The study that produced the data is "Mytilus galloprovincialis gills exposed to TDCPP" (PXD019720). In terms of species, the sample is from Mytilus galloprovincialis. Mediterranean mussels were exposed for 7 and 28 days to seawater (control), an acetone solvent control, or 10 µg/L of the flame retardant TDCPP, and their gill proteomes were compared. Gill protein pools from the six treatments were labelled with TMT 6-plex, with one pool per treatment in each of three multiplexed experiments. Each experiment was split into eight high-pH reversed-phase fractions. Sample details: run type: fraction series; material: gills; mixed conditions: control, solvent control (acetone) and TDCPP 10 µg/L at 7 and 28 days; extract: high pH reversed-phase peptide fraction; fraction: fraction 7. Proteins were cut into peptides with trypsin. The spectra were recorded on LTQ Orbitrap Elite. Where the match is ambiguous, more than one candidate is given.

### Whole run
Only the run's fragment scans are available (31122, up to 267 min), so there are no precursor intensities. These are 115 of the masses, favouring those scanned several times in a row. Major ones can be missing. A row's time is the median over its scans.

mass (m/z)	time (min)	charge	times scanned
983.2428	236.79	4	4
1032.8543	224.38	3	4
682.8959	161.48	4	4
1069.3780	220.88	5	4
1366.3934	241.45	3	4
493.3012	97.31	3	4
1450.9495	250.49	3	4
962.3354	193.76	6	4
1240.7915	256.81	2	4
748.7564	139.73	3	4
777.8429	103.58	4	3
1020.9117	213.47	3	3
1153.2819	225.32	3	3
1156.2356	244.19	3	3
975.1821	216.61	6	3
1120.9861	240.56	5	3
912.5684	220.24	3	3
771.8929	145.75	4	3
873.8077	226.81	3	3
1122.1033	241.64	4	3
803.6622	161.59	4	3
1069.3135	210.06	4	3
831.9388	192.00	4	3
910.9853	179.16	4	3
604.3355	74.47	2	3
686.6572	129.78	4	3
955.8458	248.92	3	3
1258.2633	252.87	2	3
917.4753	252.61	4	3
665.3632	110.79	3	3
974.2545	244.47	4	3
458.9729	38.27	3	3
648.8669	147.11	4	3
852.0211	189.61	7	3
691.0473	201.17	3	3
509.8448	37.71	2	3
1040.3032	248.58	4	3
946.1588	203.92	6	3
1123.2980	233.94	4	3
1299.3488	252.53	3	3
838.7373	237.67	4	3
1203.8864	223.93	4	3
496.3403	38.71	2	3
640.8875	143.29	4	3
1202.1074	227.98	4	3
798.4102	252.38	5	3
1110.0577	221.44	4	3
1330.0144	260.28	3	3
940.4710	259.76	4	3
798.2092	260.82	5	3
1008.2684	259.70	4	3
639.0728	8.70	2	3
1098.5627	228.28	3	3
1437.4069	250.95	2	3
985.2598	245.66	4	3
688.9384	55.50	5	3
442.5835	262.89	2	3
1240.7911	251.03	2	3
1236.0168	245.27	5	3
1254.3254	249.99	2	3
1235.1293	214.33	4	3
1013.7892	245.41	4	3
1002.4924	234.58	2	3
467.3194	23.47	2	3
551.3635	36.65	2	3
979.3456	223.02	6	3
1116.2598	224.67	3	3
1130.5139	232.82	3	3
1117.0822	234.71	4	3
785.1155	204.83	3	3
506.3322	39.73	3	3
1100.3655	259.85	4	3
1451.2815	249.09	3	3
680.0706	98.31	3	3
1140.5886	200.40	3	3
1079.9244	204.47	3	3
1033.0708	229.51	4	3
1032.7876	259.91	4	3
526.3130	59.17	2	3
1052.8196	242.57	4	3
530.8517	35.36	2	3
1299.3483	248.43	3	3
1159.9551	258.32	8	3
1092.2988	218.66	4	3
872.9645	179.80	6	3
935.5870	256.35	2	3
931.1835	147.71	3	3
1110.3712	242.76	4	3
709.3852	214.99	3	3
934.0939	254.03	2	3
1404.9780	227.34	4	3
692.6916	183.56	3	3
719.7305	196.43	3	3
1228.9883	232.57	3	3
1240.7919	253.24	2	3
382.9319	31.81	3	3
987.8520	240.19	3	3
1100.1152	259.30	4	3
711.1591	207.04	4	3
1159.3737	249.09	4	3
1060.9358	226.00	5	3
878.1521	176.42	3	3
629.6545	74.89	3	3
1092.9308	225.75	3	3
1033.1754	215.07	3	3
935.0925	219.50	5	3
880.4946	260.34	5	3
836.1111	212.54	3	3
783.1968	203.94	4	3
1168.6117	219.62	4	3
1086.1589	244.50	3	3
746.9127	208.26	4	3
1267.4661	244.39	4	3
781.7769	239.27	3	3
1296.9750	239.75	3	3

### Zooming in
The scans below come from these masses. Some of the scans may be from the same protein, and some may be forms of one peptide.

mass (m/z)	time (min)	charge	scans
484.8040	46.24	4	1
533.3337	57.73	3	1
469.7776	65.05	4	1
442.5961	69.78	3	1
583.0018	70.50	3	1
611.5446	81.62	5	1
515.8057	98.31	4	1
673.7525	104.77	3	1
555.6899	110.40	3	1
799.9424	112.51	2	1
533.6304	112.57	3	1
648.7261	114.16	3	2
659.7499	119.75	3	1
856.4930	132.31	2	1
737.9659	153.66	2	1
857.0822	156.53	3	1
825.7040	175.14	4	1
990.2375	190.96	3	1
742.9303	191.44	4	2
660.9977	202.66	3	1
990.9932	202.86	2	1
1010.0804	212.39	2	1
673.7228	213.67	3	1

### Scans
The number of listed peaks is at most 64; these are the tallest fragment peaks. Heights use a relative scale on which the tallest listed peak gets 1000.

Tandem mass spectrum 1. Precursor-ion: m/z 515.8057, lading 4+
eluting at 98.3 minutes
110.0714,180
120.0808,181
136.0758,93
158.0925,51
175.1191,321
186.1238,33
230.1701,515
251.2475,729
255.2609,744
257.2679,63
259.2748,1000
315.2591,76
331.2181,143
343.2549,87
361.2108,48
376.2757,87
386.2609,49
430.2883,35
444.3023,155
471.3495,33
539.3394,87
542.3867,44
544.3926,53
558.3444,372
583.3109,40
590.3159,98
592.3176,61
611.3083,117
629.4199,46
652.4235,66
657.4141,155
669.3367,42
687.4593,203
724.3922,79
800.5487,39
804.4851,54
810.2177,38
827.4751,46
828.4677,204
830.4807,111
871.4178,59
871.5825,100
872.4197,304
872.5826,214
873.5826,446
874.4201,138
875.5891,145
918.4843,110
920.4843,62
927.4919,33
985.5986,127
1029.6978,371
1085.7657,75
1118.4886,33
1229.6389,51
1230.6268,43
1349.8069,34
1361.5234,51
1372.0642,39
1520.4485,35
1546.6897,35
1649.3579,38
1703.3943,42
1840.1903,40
Ion assignments: 175.1191 -> y1 +R; 985.5986 -> y6; 331.2181 -> b1 +(+229.16)-T; 444.3023 -> b2 +I; 558.3444 -> b3 +N; 657.4141 -> b4 +V; 804.4851 -> b5 +F; 158.0925 -> y1-NH3; 629.4199 -> a4; 120.0808 -> immonium F; 230.1701 -> whole tag
Top hit: (+229.16)-TINVFRDPNEIK(+229.16)R
Estimated confidence: secure, 99%
Next best: nothing close
Protein: Dynein intermediate chain 2, axonemal (MGAL_10B003073, A0A8B6HJV7)

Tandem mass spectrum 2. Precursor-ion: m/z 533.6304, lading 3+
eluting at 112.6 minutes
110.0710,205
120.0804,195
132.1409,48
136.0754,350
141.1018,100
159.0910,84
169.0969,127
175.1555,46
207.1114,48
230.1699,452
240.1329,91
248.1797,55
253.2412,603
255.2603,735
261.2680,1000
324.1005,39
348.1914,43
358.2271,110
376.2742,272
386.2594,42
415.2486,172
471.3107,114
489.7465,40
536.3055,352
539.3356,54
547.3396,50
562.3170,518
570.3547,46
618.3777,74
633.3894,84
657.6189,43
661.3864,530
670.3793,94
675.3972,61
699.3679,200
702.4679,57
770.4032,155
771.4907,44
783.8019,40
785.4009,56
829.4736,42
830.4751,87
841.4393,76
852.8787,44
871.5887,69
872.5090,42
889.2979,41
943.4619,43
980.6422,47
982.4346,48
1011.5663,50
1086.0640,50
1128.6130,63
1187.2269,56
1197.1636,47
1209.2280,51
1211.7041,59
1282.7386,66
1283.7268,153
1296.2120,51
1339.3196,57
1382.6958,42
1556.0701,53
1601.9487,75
Ion assignments: 376.2742 -> y1 +K(+229.16); 536.3055 -> y2 +C(+57.02); 699.3679 -> y3 +Y; 770.4032 -> y4 +A; 841.4393 -> y5 +A; 358.2271 -> b1 +(+229.16)-Q; 415.2486 -> b2 +G; 562.3170 -> b3 +F; 661.3864 -> b4 +V; 829.4736 -> b6 +PA; 633.3894 -> a4; 240.1329 -> internal PAA; 120.0804 -> immonium F; 136.0754 -> immonium Y; 230.1699 -> whole tag
Top hit: (+229.16)-QGFVPAAYC(+57.02)K(+229.16)
Estimated confidence: secure, 99%
Next best: nothing close
Protein: Spectrin alpha (MGAL_10B045158, A0A8B6D810)

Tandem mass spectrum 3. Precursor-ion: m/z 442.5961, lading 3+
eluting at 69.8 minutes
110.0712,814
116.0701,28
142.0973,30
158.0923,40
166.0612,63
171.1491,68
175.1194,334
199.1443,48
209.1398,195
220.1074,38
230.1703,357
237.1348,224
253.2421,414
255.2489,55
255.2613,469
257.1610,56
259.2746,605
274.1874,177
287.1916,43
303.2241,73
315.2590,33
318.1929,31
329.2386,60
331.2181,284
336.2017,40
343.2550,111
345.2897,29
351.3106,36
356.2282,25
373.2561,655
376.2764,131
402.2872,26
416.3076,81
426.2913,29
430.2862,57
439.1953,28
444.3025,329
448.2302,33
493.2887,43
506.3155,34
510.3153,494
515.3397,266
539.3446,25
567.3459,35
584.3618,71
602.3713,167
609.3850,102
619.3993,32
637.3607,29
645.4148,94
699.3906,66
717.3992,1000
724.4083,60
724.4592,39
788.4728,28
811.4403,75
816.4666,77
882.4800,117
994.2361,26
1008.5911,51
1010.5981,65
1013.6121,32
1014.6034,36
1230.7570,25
Ion assignments: 175.1194 -> y1 +R; 274.1874 -> y2 +V; 373.2561 -> y3 +V; 510.3153 -> y4 +H; 609.3850 -> y5 +V; 724.4083 -> y6 +D; 811.4403 -> y7 +S; 882.4800 -> y8 +A; 331.2181 -> b1 +(+229.16)-T; 444.3025 -> b2 +L; 515.3397 -> b3 +A; 602.3713 -> b4 +S; 717.3992 -> b5 +D; 816.4666 -> b6 +V; 158.0923 -> y1-NH3; 257.1610 -> y2-NH3; 356.2282 -> y3-NH3; 493.2887 -> y4-NH3; 426.2913 -> b2-H2O; 584.3618 -> b4-H2O; 699.3906 -> b5-H2O; 303.2241 -> a1; 416.3076 -> a2; 788.4728 -> a6; 171.1491 -> internal VV-CO; 199.1443 -> internal VV; 209.1398 -> internal VH-CO; 237.1348 -> internal VH; 336.2017 -> internal VHV; 439.1953 -> internal SDVH; 110.0712 -> immonium H; 230.1703 -> whole tag
Top hit: (+229.16)-TLASDVHVVR
Estimated confidence: secure, 99%
Next best: nothing close
Protein: Vacuolar protein sorting-associated protein 29 (MGAL_10B059472, A0A8B6H0D6)

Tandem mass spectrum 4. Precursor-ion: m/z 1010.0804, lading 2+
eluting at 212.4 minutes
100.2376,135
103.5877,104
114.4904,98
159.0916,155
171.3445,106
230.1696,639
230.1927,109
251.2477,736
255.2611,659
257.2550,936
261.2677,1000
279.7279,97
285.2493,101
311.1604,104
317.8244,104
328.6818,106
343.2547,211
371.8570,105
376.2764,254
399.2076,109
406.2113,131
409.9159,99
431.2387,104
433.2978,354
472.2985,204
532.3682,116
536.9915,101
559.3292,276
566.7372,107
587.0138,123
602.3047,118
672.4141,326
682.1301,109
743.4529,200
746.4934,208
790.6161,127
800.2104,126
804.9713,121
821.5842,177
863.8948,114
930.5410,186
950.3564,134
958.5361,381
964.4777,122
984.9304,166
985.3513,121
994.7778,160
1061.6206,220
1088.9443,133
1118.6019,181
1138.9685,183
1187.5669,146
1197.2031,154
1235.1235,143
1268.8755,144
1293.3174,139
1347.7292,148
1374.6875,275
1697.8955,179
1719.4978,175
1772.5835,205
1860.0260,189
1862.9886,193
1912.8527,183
Ion assignments: 376.2764 -> y1 +K(+229.16); 433.2978 -> y2 +G; 532.3682 -> y3 +V; 746.4934 -> y5 +TL; 1061.6206 -> y7 +WE; 1347.7292 -> y10 +ASQ; 343.2547 -> b1 +(+229.16)-L; 472.2985 -> b2 +E; 559.3292 -> b3 +S; 672.4141 -> b4 +L; 743.4529 -> b5 +A; 958.5361 -> b7 +SQ; 930.5410 -> a7; 159.0916 -> immonium W; 230.1696 -> whole tag
Top hit: (+229.16)-LESLASQWETLVGK(+229.16)
Estimated confidence: secure, 99%
Next best: nothing close
Protein: Spectrin alpha (MGAL_10B045158, A0A8B6D810)

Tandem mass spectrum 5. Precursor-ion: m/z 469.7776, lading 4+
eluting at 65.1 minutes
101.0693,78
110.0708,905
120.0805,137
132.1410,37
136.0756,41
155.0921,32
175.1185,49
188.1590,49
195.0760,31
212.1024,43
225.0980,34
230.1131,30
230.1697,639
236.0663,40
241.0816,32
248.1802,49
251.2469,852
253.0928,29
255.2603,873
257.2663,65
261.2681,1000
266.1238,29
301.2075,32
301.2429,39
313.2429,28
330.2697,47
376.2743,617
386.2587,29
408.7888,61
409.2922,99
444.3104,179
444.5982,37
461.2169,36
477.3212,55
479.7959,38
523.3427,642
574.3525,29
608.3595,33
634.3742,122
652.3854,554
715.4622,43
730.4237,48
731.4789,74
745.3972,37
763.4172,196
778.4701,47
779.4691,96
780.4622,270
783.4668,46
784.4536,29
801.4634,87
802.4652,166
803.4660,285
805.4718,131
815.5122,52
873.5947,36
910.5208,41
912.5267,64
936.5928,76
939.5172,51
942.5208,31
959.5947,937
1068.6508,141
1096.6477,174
Ion assignments: 376.2743 -> y1 +K(+229.16); 523.3427 -> y2 +F; 652.3854 -> y3 +E; 731.4789 -> b3 +(+229.16)-SGK(+229.16); 959.5947 -> b5 +LD; 1096.6477 -> b6 +H; 634.3742 -> y3-H2O; 763.4172 -> y4-NH3; 1068.6508 -> a6; 225.0980 -> internal DH-CO; 253.0928 -> internal DH; 266.1238 -> internal HQ; 101.0693 -> immonium Q; 110.0708 -> immonium H; 120.0805 -> immonium F; 230.1697 -> whole tag
Top hit: (+229.16)-SGK(+229.16)LDHQEFK(+229.16)
Estimated confidence: secure, 99%
Next best: nothing close
Protein: Spectrin alpha (MGAL_10B045158, A0A8B6D810)

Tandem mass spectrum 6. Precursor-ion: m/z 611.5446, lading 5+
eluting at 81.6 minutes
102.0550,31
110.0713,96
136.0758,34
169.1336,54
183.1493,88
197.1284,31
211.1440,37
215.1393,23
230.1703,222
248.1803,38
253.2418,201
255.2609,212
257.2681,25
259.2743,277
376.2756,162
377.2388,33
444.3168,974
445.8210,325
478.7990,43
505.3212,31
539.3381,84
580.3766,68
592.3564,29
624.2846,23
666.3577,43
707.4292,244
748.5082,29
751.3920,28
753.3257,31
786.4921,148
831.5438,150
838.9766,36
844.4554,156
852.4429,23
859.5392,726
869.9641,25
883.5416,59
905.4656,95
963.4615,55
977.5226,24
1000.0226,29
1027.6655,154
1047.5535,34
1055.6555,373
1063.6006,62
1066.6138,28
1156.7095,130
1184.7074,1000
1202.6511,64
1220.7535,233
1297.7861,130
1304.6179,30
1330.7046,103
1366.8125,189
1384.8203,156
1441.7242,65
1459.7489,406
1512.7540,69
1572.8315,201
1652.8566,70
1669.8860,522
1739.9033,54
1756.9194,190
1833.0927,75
Ion assignments: 376.2756 -> y1 +K(+229.16); 539.3381 -> y2 +Y; 707.4292 -> y4 +PA; 1202.6511 -> y8; 1330.7046 -> y9 +Q; 1459.7489 -> y10 +E; 1572.8315 -> y11 +I; 1669.8860 -> y12 +P; 1756.9194 -> y13 +S; 1000.0226 -> y15²⁺ +EI; 859.5392 -> b4; 478.7990 -> b5²⁺ +P; 1055.6555 -> b6 +V; 1184.7074 -> b7 +E; 1297.7861 -> b8 +I; 1384.8203 -> b9 +S; 1652.8566 -> y12-NH3; 1739.9033 -> y13-NH3; 869.9641 -> y13-H2O²⁺; 1366.8125 -> b9-H2O; 831.5438 -> a4; 1027.6655 -> a6; 1156.7095 -> a7; 169.1336 -> internal PV-CO; 183.1493 -> internal PI-CO; 197.1284 -> internal PV; 211.1440 -> internal PI; 102.0550 -> immonium E; 110.0713 -> immonium H; 136.0758 -> immonium Y; 230.1703 -> whole tag
Top hit: (+229.16)-K(+229.16)GSQPVEISPIEQSHRDPAYK(+229.16)
Estimated confidence: secure, 99%
Next best: nothing close
Protein: Dynein intermediate chain 2, axonemal (MGAL_10B003073, A0A8B6HJV7)

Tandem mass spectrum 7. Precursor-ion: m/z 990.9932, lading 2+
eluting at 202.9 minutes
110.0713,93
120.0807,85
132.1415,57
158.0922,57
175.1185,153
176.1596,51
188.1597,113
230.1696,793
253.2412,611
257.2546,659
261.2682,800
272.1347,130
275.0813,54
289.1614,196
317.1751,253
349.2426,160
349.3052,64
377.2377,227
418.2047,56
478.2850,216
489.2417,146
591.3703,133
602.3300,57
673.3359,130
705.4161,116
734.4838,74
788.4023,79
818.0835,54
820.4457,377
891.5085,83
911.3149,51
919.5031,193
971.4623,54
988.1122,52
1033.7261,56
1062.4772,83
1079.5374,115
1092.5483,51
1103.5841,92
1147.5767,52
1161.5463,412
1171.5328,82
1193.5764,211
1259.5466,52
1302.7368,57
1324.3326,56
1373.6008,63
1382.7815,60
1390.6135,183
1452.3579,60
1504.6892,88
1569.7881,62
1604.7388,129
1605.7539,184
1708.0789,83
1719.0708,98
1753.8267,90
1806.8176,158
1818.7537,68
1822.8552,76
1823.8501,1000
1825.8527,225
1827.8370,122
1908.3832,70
Ion assignments: 175.1185 -> y1 +R; 289.1614 -> y2 +N; 418.2047 -> y3 +E; 489.2417 -> y4 +A; 602.3300 -> y5 +L; 788.4023 -> y6 +W; 1062.4772 -> y8 +C(+57.02)N; 1161.5463 -> y9 +V; 1390.6135 -> y11 +ND; 1604.7388 -> y13 +TI; 377.2377 -> b1 +(+229.16)-F; 478.2850 -> b2 +T; 591.3703 -> b3 +I; 705.4161 -> b4 +N; 820.4457 -> b5 +D; 919.5031 -> b6 +V; 1079.5374 -> b7 +C(+57.02); 1193.5764 -> b8 +N; 158.0922 -> y1-NH3; 272.1347 -> y2-NH3; 1259.5466 -> y10-NH3; 1373.6008 -> y11-NH3; 349.2426 -> a1; 891.5085 -> a6; 120.0807 -> immonium F; 230.1696 -> whole tag; 1605.7539 -> y13+i
Top hit: (+229.16)-FTINDVC(+57.02)NWLAENR
Estimated confidence: secure, 99%
Next best: nothing close
Protein: SAM domain-containing protein (MGAL_10B024937, A0A8B6DPV0)

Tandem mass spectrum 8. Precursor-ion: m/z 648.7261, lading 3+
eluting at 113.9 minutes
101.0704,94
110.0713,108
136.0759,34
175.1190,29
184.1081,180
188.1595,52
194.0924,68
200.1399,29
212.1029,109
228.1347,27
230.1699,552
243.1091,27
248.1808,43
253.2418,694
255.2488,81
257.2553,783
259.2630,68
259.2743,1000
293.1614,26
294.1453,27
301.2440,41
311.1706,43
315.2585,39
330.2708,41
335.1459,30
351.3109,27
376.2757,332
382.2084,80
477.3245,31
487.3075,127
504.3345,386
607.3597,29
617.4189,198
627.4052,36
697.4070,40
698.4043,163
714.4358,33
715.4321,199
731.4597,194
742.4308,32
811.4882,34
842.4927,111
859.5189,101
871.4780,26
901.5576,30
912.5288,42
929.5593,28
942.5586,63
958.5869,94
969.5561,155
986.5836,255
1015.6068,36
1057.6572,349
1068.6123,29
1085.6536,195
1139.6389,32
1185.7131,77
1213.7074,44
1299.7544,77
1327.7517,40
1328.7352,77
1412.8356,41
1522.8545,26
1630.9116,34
Ion assignments: 376.2757 -> y1 +K(+229.16); 504.3345 -> y2 +Q; 617.4189 -> y3 +L; 731.4597 -> y4 +N; 859.5189 -> y5 +Q; 958.5869 -> y6 +V; 1015.6068 -> y7 +G; 715.4321 -> b4; 929.5593 -> b6 +LT; 986.5836 -> b7 +G; 1085.6536 -> b8 +V; 1213.7074 -> b9 +Q; 607.3597 -> b9²⁺; 1327.7517 -> b10 +N; 487.3075 -> y2-NH3; 714.4358 -> y4-NH3; 842.4927 -> y5-NH3; 698.4043 -> b4-NH3; 811.4882 -> b5-NH3; 912.5288 -> b6-NH3; 969.5561 -> b7-NH3; 1057.6572 -> a8; 1185.7131 -> a9; 1299.7544 -> a10; 101.0704 -> immonium Q; 230.1699 -> whole tag
Top hit: (+229.16)-TRLDLTGVQNLQK(+229.16)
Estimated confidence: secure, 99%
Next best: nothing close
Protein: Spectrin alpha (MGAL_10B045158, A0A8B6D810)

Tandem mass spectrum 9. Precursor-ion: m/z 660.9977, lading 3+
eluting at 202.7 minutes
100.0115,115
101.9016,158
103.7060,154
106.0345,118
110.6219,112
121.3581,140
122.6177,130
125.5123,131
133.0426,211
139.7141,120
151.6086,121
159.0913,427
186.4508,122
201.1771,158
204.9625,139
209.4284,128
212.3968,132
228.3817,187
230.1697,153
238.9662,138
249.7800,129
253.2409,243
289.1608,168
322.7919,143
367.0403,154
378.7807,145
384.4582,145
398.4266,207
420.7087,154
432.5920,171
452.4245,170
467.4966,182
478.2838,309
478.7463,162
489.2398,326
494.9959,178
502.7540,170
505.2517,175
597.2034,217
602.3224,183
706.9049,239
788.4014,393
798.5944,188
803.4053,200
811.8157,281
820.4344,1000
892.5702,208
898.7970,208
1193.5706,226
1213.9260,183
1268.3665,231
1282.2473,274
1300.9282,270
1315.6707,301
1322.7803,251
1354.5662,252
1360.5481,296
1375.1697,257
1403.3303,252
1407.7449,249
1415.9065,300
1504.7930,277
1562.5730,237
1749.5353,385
Same neutral mass as scan 7, in a different charge state and at about the same time. Shared peaks include that scan's b2, b5, b8, y2, y4, y5 and y6.
Ion assignments: 289.1608 -> y2 +NR; 489.2398 -> y4 +AE; 602.3224 -> y5 +L; 788.4014 -> y6 +W; 478.2838 -> b2 +(+229.16)-FT; 820.4344 -> b5 +IND; 1193.5706 -> b8 +VC(+57.02)N; 803.4053 -> b5-NH3; 133.0426 -> immonium C(cam); 159.0913 -> immonium W; 230.1697 -> whole tag
Top hit: (+229.16)-FTINDVC(+57.02)NWLAENR
Estimated confidence: probable, 90%
Next best: nothing close
Protein: SAM domain-containing protein (MGAL_10B024937, A0A8B6DPV0)

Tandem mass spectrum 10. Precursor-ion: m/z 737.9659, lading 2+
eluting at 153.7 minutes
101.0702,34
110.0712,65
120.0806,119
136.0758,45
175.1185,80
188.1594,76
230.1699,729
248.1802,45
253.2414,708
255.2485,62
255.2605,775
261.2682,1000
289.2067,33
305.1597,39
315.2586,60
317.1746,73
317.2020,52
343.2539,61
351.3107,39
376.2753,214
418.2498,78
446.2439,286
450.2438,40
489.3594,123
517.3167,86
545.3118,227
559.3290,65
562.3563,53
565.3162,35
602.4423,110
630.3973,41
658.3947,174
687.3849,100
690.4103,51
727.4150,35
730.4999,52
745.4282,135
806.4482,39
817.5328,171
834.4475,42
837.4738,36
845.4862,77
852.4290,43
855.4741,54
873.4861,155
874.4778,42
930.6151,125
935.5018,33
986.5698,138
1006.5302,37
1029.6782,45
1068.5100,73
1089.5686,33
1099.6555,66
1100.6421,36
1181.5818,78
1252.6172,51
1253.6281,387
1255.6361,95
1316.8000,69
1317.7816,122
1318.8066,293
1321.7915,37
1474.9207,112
Ion assignments: 376.2753 -> y1 +K(+229.16); 489.3594 -> y2 +L; 602.4423 -> y3 +L; 730.4999 -> y4 +Q; 817.5328 -> y5 +S; 930.6151 -> y6 +L; 1029.6782 -> y7 +V; 317.2020 -> b1 +(+229.16)-S; 446.2439 -> b2 +E; 545.3118 -> b3 +V; 658.3947 -> b4 +L; 745.4282 -> b5 +S; 873.4861 -> b6 +Q; 986.5698 -> b7 +L; 1099.6555 -> b8 +L; 727.4150 -> b5-H2O; 855.4741 -> b6-H2O; 289.2067 -> a1; 418.2498 -> a2; 517.3167 -> a3; 630.3973 -> a4; 845.4862 -> a6; 1474.9207 -> precursor; 101.0702 -> immonium Q; 230.1699 -> whole tag
Top hit: (+229.16)-SEVLSQLLK(+229.16)
Estimated confidence: secure, 99%
Next best: nothing close
Protein: BTB/POZ domain-containing protein 16 (MGAL_10B092094, A0A8B6BHP5)

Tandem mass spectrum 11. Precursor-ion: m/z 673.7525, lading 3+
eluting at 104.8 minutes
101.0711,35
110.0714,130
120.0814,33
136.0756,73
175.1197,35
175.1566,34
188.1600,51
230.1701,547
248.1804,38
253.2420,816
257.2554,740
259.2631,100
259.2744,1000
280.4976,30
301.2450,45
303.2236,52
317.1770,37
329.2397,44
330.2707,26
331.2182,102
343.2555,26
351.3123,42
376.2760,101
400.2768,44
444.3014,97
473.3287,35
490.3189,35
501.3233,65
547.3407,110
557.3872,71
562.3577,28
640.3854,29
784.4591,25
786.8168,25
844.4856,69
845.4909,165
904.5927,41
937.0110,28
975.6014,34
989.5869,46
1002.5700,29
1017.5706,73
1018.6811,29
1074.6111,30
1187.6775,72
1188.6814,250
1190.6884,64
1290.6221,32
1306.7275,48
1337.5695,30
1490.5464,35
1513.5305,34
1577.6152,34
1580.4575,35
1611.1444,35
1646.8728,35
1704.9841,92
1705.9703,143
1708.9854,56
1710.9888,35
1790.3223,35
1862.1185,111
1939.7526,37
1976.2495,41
Ion assignments: 376.2760 -> y1 +K(+229.16); 490.3189 -> y2 +N; 547.3407 -> y3 +G; 904.5927 -> y4 +K(+229.16); 331.2182 -> b1 +(+229.16)-T; 444.3014 -> b2 +L; 557.3872 -> b3 +L; 1002.5700 -> b7; 303.2236 -> a1; 101.0711 -> immonium Q; 230.1701 -> whole tag
Top hit: (+229.16)-TLLSQTELK(+229.16)GNK(+229.16)
Estimated confidence: probable, 90%
Next best: nothing close
Protein: Spectrin alpha (MGAL_10B045158, A0A8B6D810)

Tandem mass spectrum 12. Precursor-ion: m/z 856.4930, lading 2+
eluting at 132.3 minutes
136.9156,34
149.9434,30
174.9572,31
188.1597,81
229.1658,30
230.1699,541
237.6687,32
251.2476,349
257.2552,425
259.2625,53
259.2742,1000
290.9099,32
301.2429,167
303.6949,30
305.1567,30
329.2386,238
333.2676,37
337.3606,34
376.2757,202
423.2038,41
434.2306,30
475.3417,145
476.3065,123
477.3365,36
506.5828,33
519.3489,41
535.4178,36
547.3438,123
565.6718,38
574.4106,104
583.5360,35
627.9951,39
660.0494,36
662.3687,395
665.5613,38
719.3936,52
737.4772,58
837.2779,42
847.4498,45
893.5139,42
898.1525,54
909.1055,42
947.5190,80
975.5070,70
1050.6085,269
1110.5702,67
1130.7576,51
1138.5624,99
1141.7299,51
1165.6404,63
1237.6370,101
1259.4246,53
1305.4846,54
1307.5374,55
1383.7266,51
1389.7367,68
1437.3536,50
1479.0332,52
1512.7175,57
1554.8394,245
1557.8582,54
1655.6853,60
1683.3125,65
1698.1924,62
Ion assignments: 376.2757 -> y1 +K(+229.16); 475.3417 -> y2 +V; 574.4106 -> y3 +V; 737.4772 -> y4 +Y; 1050.6085 -> y7 +GQQ; 1165.6404 -> y8 +N(+0.98); 329.2386 -> b1 +(+229.16)-V; 476.3065 -> b2 +F; 547.3438 -> b3 +A; 662.3687 -> b4 +N(+0.98); 719.3936 -> b5 +G; 847.4498 -> b6 +Q; 975.5070 -> b7 +Q; 1138.5624 -> b8 +Y; 1237.6370 -> b9 +V; 301.2429 -> a1; 519.3489 -> a3; 947.5190 -> a7; 1110.5702 -> a8; 230.1699 -> whole tag
Top hit: (+229.16)-VFAN(+0.98)GQQYVVK(+229.16)
Estimated confidence: secure, 99%
Next best: nothing close
Protein: Uncharacterized protein (MGAL_10B068679, A0A8B6CG35)

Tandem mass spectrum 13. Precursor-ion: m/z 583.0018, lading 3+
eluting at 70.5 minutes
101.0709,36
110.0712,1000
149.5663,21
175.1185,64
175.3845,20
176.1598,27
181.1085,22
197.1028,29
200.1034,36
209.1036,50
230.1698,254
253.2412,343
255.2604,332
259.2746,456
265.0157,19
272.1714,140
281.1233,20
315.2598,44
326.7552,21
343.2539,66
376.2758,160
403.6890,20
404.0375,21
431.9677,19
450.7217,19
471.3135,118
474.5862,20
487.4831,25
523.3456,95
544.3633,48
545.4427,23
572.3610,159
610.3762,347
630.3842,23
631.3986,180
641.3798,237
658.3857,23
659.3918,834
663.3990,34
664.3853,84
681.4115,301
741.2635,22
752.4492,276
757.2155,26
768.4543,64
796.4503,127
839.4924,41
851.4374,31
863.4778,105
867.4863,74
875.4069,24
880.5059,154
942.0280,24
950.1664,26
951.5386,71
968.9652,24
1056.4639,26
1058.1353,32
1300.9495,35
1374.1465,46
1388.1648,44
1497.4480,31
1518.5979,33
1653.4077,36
Ion assignments: 376.2758 -> y1 +K(+229.16); 523.3456 -> y2 +F; 610.3762 -> y3 +S; 681.4115 -> y4 +A; 752.4492 -> y5 +A; 880.5059 -> y6 +Q; 951.5386 -> y7 +A; 343.2539 -> b1 +(+229.16)-I; 471.3135 -> b2 +Q; 572.3610 -> b3 +T; 659.3918 -> b4 +S; 796.4503 -> b5 +H; 867.4863 -> b6 +A; 663.3990 -> y4-H2O; 664.3853 -> y4-NH3; 863.4778 -> y6-NH3; 641.3798 -> b4-H2O; 315.2598 -> a1; 544.3633 -> a3; 631.3986 -> a4; 768.4543 -> a5; 839.4924 -> a6; 181.1085 -> internal HA-CO; 200.1034 -> internal AQ; 209.1036 -> internal HA; 101.0709 -> immonium Q; 110.0712 -> immonium H; 230.1698 -> whole tag
Top hit: (+229.16)-IQTSHAQAASFK(+229.16)
Estimated confidence: secure, 99%
Next best: nothing close
Protein: Extended synaptotagmin-2 (MGAL_10B067209, A0A8B6FLN2)

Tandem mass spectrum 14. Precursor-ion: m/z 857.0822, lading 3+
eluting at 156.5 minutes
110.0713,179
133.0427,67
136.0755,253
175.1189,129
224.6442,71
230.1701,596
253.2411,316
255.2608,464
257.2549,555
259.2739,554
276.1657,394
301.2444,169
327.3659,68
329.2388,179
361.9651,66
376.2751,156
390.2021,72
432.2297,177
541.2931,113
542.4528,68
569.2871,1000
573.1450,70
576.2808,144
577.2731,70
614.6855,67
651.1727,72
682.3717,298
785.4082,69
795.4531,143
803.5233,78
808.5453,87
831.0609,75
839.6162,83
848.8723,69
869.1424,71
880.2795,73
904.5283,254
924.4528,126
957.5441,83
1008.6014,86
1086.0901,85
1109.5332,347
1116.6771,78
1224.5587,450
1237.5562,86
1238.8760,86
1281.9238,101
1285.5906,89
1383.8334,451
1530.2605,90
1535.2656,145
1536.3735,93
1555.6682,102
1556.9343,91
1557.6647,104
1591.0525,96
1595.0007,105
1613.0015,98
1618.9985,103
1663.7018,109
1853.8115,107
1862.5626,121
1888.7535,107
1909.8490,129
Ion assignments: 175.1189 -> y1 +R; 276.1657 -> y2 +T; 577.2731 -> y4 +WD; 924.4528 -> y7 +IAY; 1109.5332 -> y9 +GQ; 1224.5587 -> y10 +N(+0.98); 432.2297 -> b2 +(+229.16)-DS; 569.2871 -> b3 +H; 682.3717 -> b4 +I; 795.4531 -> b5 +L; 541.2931 -> a3; 110.0713 -> immonium H; 133.0427 -> immonium C(cam); 136.0755 -> immonium Y; 230.1701 -> whole tag
Top hit: (+229.16)-DSHILLGGC(+57.02)YN(+0.98)GQIAYWDTR
Estimated confidence: probable, 85%
Next best: nothing close
Protein: Dynein intermediate chain 2, axonemal (MGAL_10B003073, A0A8B6HJV7)

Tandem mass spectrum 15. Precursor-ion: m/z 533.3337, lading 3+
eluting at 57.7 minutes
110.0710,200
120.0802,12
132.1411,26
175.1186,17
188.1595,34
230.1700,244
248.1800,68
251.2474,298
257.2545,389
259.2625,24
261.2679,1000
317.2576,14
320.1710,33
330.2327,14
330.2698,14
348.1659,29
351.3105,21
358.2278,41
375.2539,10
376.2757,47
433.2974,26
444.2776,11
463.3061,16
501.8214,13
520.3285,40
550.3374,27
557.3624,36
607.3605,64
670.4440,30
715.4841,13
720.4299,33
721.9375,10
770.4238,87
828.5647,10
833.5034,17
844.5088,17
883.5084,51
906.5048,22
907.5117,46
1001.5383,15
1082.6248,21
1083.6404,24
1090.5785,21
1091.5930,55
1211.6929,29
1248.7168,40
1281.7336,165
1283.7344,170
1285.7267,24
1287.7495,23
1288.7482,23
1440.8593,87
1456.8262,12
Ion assignments: 376.2757 -> y1 +K(+229.16); 433.2974 -> y2 +G; 520.3285 -> y3 +S; 607.3605 -> y4 +S; 770.4238 -> y5 +Y; 883.5084 -> y6 +I; 358.2278 -> b1 +(+229.16)-Q; 715.4841 -> b2 +K(+229.16); 828.5647 -> b3 +I; 330.2327 -> a1; 230.1700 -> whole tag
Top hit: (+229.16)-QK(+229.16)IYSSGK(+229.16)
Estimated confidence: probable, 90%
Next best: nothing close
Protein: Uncharacterized protein (MGAL_10B068679, A0A8B6CG35)

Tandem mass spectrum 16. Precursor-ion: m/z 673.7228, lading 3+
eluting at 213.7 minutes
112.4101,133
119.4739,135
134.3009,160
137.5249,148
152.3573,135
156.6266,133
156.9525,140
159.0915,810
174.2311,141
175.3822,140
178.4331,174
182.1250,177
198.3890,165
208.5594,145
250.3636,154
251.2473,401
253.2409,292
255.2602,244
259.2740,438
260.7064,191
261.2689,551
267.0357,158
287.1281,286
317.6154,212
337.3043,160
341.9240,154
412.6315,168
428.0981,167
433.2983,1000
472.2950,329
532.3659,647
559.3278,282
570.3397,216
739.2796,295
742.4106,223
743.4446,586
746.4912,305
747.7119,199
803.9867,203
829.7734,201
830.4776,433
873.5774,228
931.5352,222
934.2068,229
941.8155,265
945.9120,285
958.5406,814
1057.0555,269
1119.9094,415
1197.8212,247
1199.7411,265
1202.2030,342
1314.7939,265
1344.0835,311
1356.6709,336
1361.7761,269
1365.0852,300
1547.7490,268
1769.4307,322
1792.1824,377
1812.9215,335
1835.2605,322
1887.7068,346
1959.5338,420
Same neutral mass as scan 4, at another charge. Shared peaks include scan 4's b2, b3, b5, b7, y2, y3 and y5.
Ion assignments: 433.2983 -> y2 +GK(+229.16); 532.3659 -> y3 +V; 746.4912 -> y5 +TL; 472.2950 -> b2 +(+229.16)-LE; 559.3278 -> b3 +S; 743.4446 -> b5 +LA; 830.4776 -> b6 +S; 958.5406 -> b7 +Q; 159.0915 -> immonium W
Top hit: (+229.16)-LESLASQWETLVGK(+229.16)
Estimated confidence: secure, 99%
Next best: nothing close
Protein: Spectrin alpha (MGAL_10B045158, A0A8B6D810)

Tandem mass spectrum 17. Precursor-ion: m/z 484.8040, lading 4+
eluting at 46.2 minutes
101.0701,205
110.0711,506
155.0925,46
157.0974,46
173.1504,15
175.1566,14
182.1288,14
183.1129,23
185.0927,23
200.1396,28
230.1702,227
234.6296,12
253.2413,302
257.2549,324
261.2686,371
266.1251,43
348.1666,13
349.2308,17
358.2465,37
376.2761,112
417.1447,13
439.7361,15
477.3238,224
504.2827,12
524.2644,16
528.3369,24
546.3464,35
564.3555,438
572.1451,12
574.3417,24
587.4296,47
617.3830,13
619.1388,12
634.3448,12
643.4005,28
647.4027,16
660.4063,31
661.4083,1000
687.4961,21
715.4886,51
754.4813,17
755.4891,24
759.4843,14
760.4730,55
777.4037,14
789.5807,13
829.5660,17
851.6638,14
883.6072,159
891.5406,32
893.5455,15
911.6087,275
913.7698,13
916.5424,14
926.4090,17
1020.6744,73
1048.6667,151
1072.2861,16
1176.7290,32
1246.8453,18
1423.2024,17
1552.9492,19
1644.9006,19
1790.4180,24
Ion assignments: 376.2761 -> y1 +K(+229.16); 477.3238 -> y2 +T; 564.3555 -> y3 +S; 661.4083 -> y4 +P; 760.4730 -> y5 +V; 587.4296 -> b1 +(+229.16)-K(+229.16); 715.4886 -> b2 +Q; 358.2465 -> b2²⁺; 911.6087 -> b4 +PV; 1048.6667 -> b5 +H; 1176.7290 -> b6 +Q; 546.3464 -> y3-H2O; 643.4005 -> y4-H2O; 687.4961 -> a2; 1020.6744 -> a5; 157.0974 -> internal PS-CO; 185.0927 -> internal PS; 266.1251 -> internal HQ; 101.0701 -> immonium Q; 110.0711 -> immonium H; 230.1702 -> whole tag
Top hit: (+229.16)-K(+229.16)QPVHQVPSTK(+229.16)
Estimated confidence: secure, 99%
Next best: nothing close
Protein: Uncharacterized protein (MGAL_10B092265B, A0A8B6EPN5)

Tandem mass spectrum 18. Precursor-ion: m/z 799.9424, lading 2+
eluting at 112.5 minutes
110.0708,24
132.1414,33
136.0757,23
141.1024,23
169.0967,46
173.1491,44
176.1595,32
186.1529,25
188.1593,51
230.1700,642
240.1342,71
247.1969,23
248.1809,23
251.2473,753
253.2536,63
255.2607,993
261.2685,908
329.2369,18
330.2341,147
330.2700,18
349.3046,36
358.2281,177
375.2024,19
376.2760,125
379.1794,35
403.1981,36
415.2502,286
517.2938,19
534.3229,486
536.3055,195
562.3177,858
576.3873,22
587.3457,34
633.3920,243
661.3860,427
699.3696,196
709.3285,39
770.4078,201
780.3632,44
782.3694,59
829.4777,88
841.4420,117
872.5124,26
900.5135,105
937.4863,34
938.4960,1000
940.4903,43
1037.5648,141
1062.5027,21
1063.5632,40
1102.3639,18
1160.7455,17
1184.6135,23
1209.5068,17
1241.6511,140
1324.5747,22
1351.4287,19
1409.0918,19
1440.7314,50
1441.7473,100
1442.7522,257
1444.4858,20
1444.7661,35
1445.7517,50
Same neutral mass as scan 2, at another charge and at about the same time. Shared peaks include scan 2's b3, b4, b6, y1, y2, y3, y4 and y5.
Ion assignments: 376.2760 -> y1 +K(+229.16); 536.3055 -> y2 +C(+57.02); 699.3696 -> y3 +Y; 770.4078 -> y4 +A; 841.4420 -> y5 +A; 938.4960 -> y6 +P; 1037.5648 -> y7 +V; 1241.6511 -> y9 +GF; 358.2281 -> b1 +(+229.16)-Q; 415.2502 -> b2 +G; 562.3177 -> b3 +F; 661.3860 -> b4 +V; 829.4777 -> b6 +PA; 900.5135 -> b7 +A; 330.2341 -> a1; 534.3229 -> a3; 633.3920 -> a4; 872.5124 -> a7; 141.1024 -> internal PA-CO; 169.0967 -> internal PA; 240.1342 -> internal PAA; 403.1981 -> internal PAAY; 136.0757 -> immonium Y; 230.1700 -> whole tag
Top hit: (+229.16)-QGFVPAAYC(+57.02)K(+229.16)
Estimated confidence: secure, 99%
Next best: nothing close
Protein: Spectrin alpha (MGAL_10B045158, A0A8B6D810)

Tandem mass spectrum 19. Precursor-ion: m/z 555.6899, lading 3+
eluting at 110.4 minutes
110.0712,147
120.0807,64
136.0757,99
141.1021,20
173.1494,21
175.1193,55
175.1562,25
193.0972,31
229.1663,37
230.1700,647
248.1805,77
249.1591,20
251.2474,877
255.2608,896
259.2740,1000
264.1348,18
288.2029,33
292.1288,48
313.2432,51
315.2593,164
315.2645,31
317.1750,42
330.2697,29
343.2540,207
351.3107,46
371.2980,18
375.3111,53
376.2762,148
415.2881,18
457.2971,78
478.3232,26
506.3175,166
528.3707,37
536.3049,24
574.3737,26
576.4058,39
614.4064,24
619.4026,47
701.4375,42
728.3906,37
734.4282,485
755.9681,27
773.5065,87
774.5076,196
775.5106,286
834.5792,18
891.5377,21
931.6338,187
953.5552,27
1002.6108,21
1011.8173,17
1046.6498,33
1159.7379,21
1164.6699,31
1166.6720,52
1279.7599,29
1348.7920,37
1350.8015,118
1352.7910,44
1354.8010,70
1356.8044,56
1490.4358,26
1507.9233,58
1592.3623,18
Ion assignments: 376.2762 -> y1 +K(+229.16); 834.5792 -> y3 +TK(+229.16); 931.6338 -> y4 +P; 1046.6498 -> y5 +D; 1159.7379 -> y6 +L; 343.2540 -> b1 +(+229.16)-L; 506.3175 -> b2 +Y; 619.4026 -> b3 +L; 734.4282 -> b4 +D; 315.2593 -> a1; 478.3232 -> a2; 136.0757 -> immonium Y; 230.1700 -> whole tag
Top hit: (+229.16)-LYLDPTK(+229.16)K(+229.16)
Estimated confidence: secure, 99%
Next best: nothing close
Protein: Dynein intermediate chain 2, axonemal (MGAL_10B003073, A0A8B6HJV7)

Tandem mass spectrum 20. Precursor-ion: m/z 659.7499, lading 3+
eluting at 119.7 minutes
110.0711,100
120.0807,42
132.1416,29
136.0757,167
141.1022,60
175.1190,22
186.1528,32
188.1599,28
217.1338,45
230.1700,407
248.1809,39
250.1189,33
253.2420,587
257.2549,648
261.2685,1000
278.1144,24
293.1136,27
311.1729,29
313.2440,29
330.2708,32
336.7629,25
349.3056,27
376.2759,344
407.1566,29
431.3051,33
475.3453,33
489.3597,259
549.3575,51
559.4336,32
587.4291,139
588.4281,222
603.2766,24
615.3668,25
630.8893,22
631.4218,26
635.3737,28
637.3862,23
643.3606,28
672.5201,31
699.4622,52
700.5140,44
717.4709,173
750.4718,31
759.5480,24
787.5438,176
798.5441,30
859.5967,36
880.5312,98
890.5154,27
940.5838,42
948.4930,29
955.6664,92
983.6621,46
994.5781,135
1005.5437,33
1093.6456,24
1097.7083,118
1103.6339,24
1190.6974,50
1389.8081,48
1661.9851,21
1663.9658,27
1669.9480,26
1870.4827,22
Ion assignments: 376.2759 -> y1 +K(+229.16); 489.3597 -> y2 +L; 588.4281 -> y3 +V; 717.4709 -> y4 +E; 880.5312 -> y5 +Y; 994.5781 -> y6 +N; 1093.6456 -> y7 +V; 1190.6974 -> y8 +P; 587.4291 -> b1 +(+229.16)-K(+229.16); 700.5140 -> b2 +I; 787.5438 -> b3 +S; 983.6621 -> b5 +PV; 1097.7083 -> b6 +N; 549.3575 -> b6²⁺; 630.8893 -> b7²⁺ +Y; 1389.8081 -> b8 +E; 699.4622 -> y4-H2O; 559.4336 -> a1; 672.5201 -> a2; 759.5480 -> a3; 955.6664 -> a5; 311.1729 -> internal PVN; 407.1566 -> internal NYE; 603.2766 -> internal PVNYE; 136.0757 -> immonium Y; 230.1700 -> whole tag
Top hit: (+229.16)-K(+229.16)ISPVNYEVLK(+229.16)
Estimated confidence: secure, 99%
Next best: nothing close
Protein: Rho-GAP domain-containing protein (MGAL_10B064545, A0A8B6GBP3)

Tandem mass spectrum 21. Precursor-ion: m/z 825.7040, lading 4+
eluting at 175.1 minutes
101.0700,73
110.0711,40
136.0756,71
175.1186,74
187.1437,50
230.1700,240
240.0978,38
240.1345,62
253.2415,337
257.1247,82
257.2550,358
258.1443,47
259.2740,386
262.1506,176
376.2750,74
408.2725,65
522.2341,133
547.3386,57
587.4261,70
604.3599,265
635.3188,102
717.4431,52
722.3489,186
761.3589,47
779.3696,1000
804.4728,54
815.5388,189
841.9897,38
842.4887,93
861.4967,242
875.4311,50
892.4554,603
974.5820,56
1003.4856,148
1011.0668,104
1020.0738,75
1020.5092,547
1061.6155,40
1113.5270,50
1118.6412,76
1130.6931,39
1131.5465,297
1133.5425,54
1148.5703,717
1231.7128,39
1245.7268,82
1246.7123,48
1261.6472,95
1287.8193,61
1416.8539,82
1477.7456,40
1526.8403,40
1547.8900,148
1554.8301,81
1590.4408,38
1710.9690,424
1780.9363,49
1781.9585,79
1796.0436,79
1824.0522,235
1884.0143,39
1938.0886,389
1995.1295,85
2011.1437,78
Ion assignments: 175.1186 -> y1 +R; 262.1506 -> y2 +S; 522.2341 -> y4 +ME; 635.3188 -> y5 +I; 722.3489 -> y6 +S; 779.3696 -> y7 +G; 892.4554 -> y8 +L; 1020.5092 -> y9 +Q; 1148.5703 -> y10 +Q; 1261.6472 -> y11 +I; 587.4261 -> b1 +(+229.16)-K(+229.16); 815.5388 -> b3 +VE; 408.2725 -> b3²⁺; 1287.8193 -> b5 +K(+229.16)D; 1416.8539 -> b6 +E; 1547.8900 -> b7 +M; 1710.9690 -> b8 +Y; 1824.0522 -> b9 +I; 1938.0886 -> b10 +N; 1020.0738 -> b11²⁺ +T; 761.3589 -> y7-H2O; 875.4311 -> y8-NH3; 1003.4856 -> y9-NH3; 1131.5465 -> y10-NH3; 1011.0668 -> b11-H2O²⁺; 1554.8301 -> b21-NH3²⁺; 240.1345 -> internal LGS-H2O; 257.1247 -> internal QQ; 258.1443 -> internal LGS; 101.0700 -> immonium Q; 136.0756 -> immonium Y; 230.1700 -> whole tag
Top hit: (+229.16)-K(+229.16)VEK(+229.16)DEMYINTIQQLGSIMESR
Estimated confidence: secure, 99%
Next best: nothing close
Protein: Dynein intermediate chain 2, axonemal (MGAL_10B003073, A0A8B6HJV7)

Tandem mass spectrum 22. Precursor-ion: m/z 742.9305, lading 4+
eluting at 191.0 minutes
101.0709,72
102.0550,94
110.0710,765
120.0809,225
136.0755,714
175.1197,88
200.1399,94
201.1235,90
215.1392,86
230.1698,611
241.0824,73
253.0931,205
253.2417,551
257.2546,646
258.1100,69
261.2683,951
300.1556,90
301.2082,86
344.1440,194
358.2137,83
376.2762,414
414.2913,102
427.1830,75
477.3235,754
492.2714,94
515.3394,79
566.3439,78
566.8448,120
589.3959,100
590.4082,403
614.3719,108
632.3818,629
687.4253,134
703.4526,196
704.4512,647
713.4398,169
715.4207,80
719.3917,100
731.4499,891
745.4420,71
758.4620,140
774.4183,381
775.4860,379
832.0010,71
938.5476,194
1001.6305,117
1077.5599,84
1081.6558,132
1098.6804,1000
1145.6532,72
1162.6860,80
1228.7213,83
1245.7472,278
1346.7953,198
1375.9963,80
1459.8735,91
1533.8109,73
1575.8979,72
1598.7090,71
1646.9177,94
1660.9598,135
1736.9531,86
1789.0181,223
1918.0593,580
Ion assignments: 376.2762 -> y1 +K(+229.16); 477.3235 -> y2 +T; 590.4082 -> y3 +L; 704.4512 -> y4 +N; 775.4860 -> y5 +A; 938.5476 -> y6 +Y; 301.2082 -> b1 +(+229.16)-A; 414.2913 -> b2 +L; 515.3394 -> b3 +T; 774.4183 -> b6 +SGD; 566.3439 -> b7²⁺ +K(+229.16); 1228.7213 -> b8 +P; 1660.9598 -> b12; 1789.0181 -> b13 +Q; 1918.0593 -> b14 +E; 687.4253 -> y4-NH3; 758.4620 -> y5-NH3; 1575.8979 -> y12-H2O; 358.2137 -> internal PFI; 101.0709 -> immonium Q; 102.0550 -> immonium E; 120.0809 -> immonium F; 136.0755 -> immonium Y; 230.1698 -> whole tag
Top hit: (+229.16)-ALTSGDK(+229.16)PFITAQELYANLTK(+229.16)
Estimated confidence: secure, 99%
Next best: nothing close
Protein: Spectrin alpha (MGAL_10B045158, A0A8B6D810)

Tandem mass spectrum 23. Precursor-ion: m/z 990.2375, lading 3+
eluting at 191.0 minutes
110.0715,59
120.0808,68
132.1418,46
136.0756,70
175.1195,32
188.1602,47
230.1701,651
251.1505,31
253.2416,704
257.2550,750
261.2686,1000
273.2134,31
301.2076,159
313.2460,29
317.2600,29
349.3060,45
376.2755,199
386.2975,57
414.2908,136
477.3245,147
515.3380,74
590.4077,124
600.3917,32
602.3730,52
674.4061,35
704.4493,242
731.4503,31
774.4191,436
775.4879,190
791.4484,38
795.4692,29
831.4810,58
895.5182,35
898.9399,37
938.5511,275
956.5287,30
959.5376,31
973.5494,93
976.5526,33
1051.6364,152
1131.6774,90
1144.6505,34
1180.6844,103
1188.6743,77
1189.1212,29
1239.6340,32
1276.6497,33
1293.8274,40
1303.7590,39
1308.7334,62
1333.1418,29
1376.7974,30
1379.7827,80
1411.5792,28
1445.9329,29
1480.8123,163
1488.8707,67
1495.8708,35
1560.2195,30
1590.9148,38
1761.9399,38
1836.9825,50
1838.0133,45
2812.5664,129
The same neutral mass as scan 22, in a different charge state and at about the same time. The peaks in common include scan 22's b3, b6, y1, y2, y3, y4, y5 and y6.
Ion assignments: 376.2755 -> y1 +K(+229.16); 477.3245 -> y2 +T; 590.4077 -> y3 +L; 704.4493 -> y4 +N; 775.4879 -> y5 +A; 938.5511 -> y6 +Y; 1051.6364 -> y7 +L; 1180.6844 -> y8 +E; 1308.7334 -> y9 +Q; 1379.7827 -> y10 +A; 1480.8123 -> y11 +T; 1838.0133 -> y14 +PFI; 301.2076 -> b1 +(+229.16)-A; 414.2908 -> b2 +L; 515.3380 -> b3 +T; 602.3730 -> b4 +S; 774.4191 -> b6 +GD; 1131.6774 -> b7 +K(+229.16); 1488.8707 -> b10 +PFI; 795.4692 -> b11²⁺ +T; 959.5376 -> b14²⁺ +AQE; 273.2134 -> a1; 386.2975 -> a2; 120.0808 -> immonium F; 136.0756 -> immonium Y; 230.1701 -> whole tag
Top hit: (+229.16)-ALTSGDK(+229.16)PFITAQELYANLTK(+229.16)
Estimated confidence: secure, 99%
Next best: nothing close
Protein: Spectrin alpha (MGAL_10B045158, A0A8B6D810)

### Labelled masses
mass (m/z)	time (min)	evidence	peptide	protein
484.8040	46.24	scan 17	(+229.16)-K(+229.16)QPVHQVPSTK(+229.16)	Uncharacterized protein (A0A8B6EPN5)
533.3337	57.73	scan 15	(+229.16)-QK(+229.16)IYSSGK(+229.16)	Uncharacterized protein (A0A8B6CG35)
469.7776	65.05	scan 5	(+229.16)-SGK(+229.16)LDHQEFK(+229.16)	Spectrin alpha (A0A8B6D810)
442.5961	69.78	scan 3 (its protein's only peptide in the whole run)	(+229.16)-TLASDVHVVR	Vacuolar protein sorting-associated protein 29 (A0A8B6H0D6) (rests on one peptide)
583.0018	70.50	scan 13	(+229.16)-IQTSHAQAASFK(+229.16)	Extended synaptotagmin-2 (A0A8B6FLN2)
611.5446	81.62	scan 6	(+229.16)-K(+229.16)GSQPVEISPIEQSHRDPAYK(+229.16)	Dynein intermediate chain 2, axonemal (A0A8B6HJV7)
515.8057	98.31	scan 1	(+229.16)-TINVFRDPNEIK(+229.16)R	Dynein intermediate chain 2, axonemal (A0A8B6HJV7)
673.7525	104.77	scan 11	(+229.16)-TLLSQTELK(+229.16)GNK(+229.16)	Spectrin alpha (A0A8B6D810)
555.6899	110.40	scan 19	(+229.16)-LYLDPTK(+229.16)K(+229.16)	Dynein intermediate chain 2, axonemal (A0A8B6HJV7)
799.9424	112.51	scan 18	(+229.16)-QGFVPAAYC(+57.02)K(+229.16)	Spectrin alpha (A0A8B6D810)
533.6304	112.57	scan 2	(+229.16)-QGFVPAAYC(+57.02)K(+229.16)	Spectrin alpha (A0A8B6D810)
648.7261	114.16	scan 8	(+229.16)-TRLDLTGVQNLQK(+229.16)	Spectrin alpha (A0A8B6D810)
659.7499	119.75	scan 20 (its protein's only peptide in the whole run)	(+229.16)-K(+229.16)ISPVNYEVLK(+229.16)	Rho-GAP domain-containing protein (A0A8B6GBP3) (rests on one peptide)
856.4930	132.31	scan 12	(+229.16)-VFAN(+0.98)GQQYVVK(+229.16)	Uncharacterized protein (A0A8B6CG35)
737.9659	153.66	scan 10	(+229.16)-SEVLSQLLK(+229.16)	BTB/POZ domain-containing protein 16 (A0A8B6BHP5)
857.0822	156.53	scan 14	(+229.16)-DSHILLGGC(+57.02)YN(+0.98)GQIAYWDTR	Dynein intermediate chain 2, axonemal (A0A8B6HJV7)
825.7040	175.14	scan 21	(+229.16)-K(+229.16)VEK(+229.16)DEMYINTIQQLGSIMESR	Dynein intermediate chain 2, axonemal (A0A8B6HJV7)
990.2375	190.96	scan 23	(+229.16)-ALTSGDK(+229.16)PFITAQELYANLTK(+229.16)	Spectrin alpha (A0A8B6D810)
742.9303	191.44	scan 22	(+229.16)-ALTSGDK(+229.16)PFITAQELYANLTK(+229.16)	Spectrin alpha (A0A8B6D810)
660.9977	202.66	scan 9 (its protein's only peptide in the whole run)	(+229.16)-FTINDVC(+57.02)NWLAENR	SAM domain-containing protein (A0A8B6DPV0) (rests on one peptide)
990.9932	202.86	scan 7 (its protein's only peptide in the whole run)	(+229.16)-FTINDVC(+57.02)NWLAENR	SAM domain-containing protein (A0A8B6DPV0) (rests on one peptide)
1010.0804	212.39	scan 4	(+229.16)-LESLASQWETLVGK(+229.16)	Spectrin alpha (A0A8B6D810)
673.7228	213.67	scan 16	(+229.16)-LESLASQWETLVGK(+229.16)	Spectrin alpha (A0A8B6D810)

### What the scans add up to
- Scans 1, 6, 14, 19 and 21: 5 peptides of Dynein intermediate chain 2, axonemal (MGAL_10B003073, A0A8B6HJV7). These scans cover residues 99-120, 150-162, 227-267 and 303-310 of its 614 residues.
- Scans 2, 4, 5, 8, 11, 16, 18, 22 and 23: 6 peptides of Spectrin alpha (MGAL_10B045158, A0A8B6D810). These scans cover residues 665-676, 715-727, 1028-1037, 1590-1603, 2291-2300 and 2366-2386 of its 2423 residues.
- Scans 12 and 15: 2 peptides of Uncharacterized protein (MGAL_10B068679, A0A8B6CG35). These scans cover residues 55-73 of its 209 residues.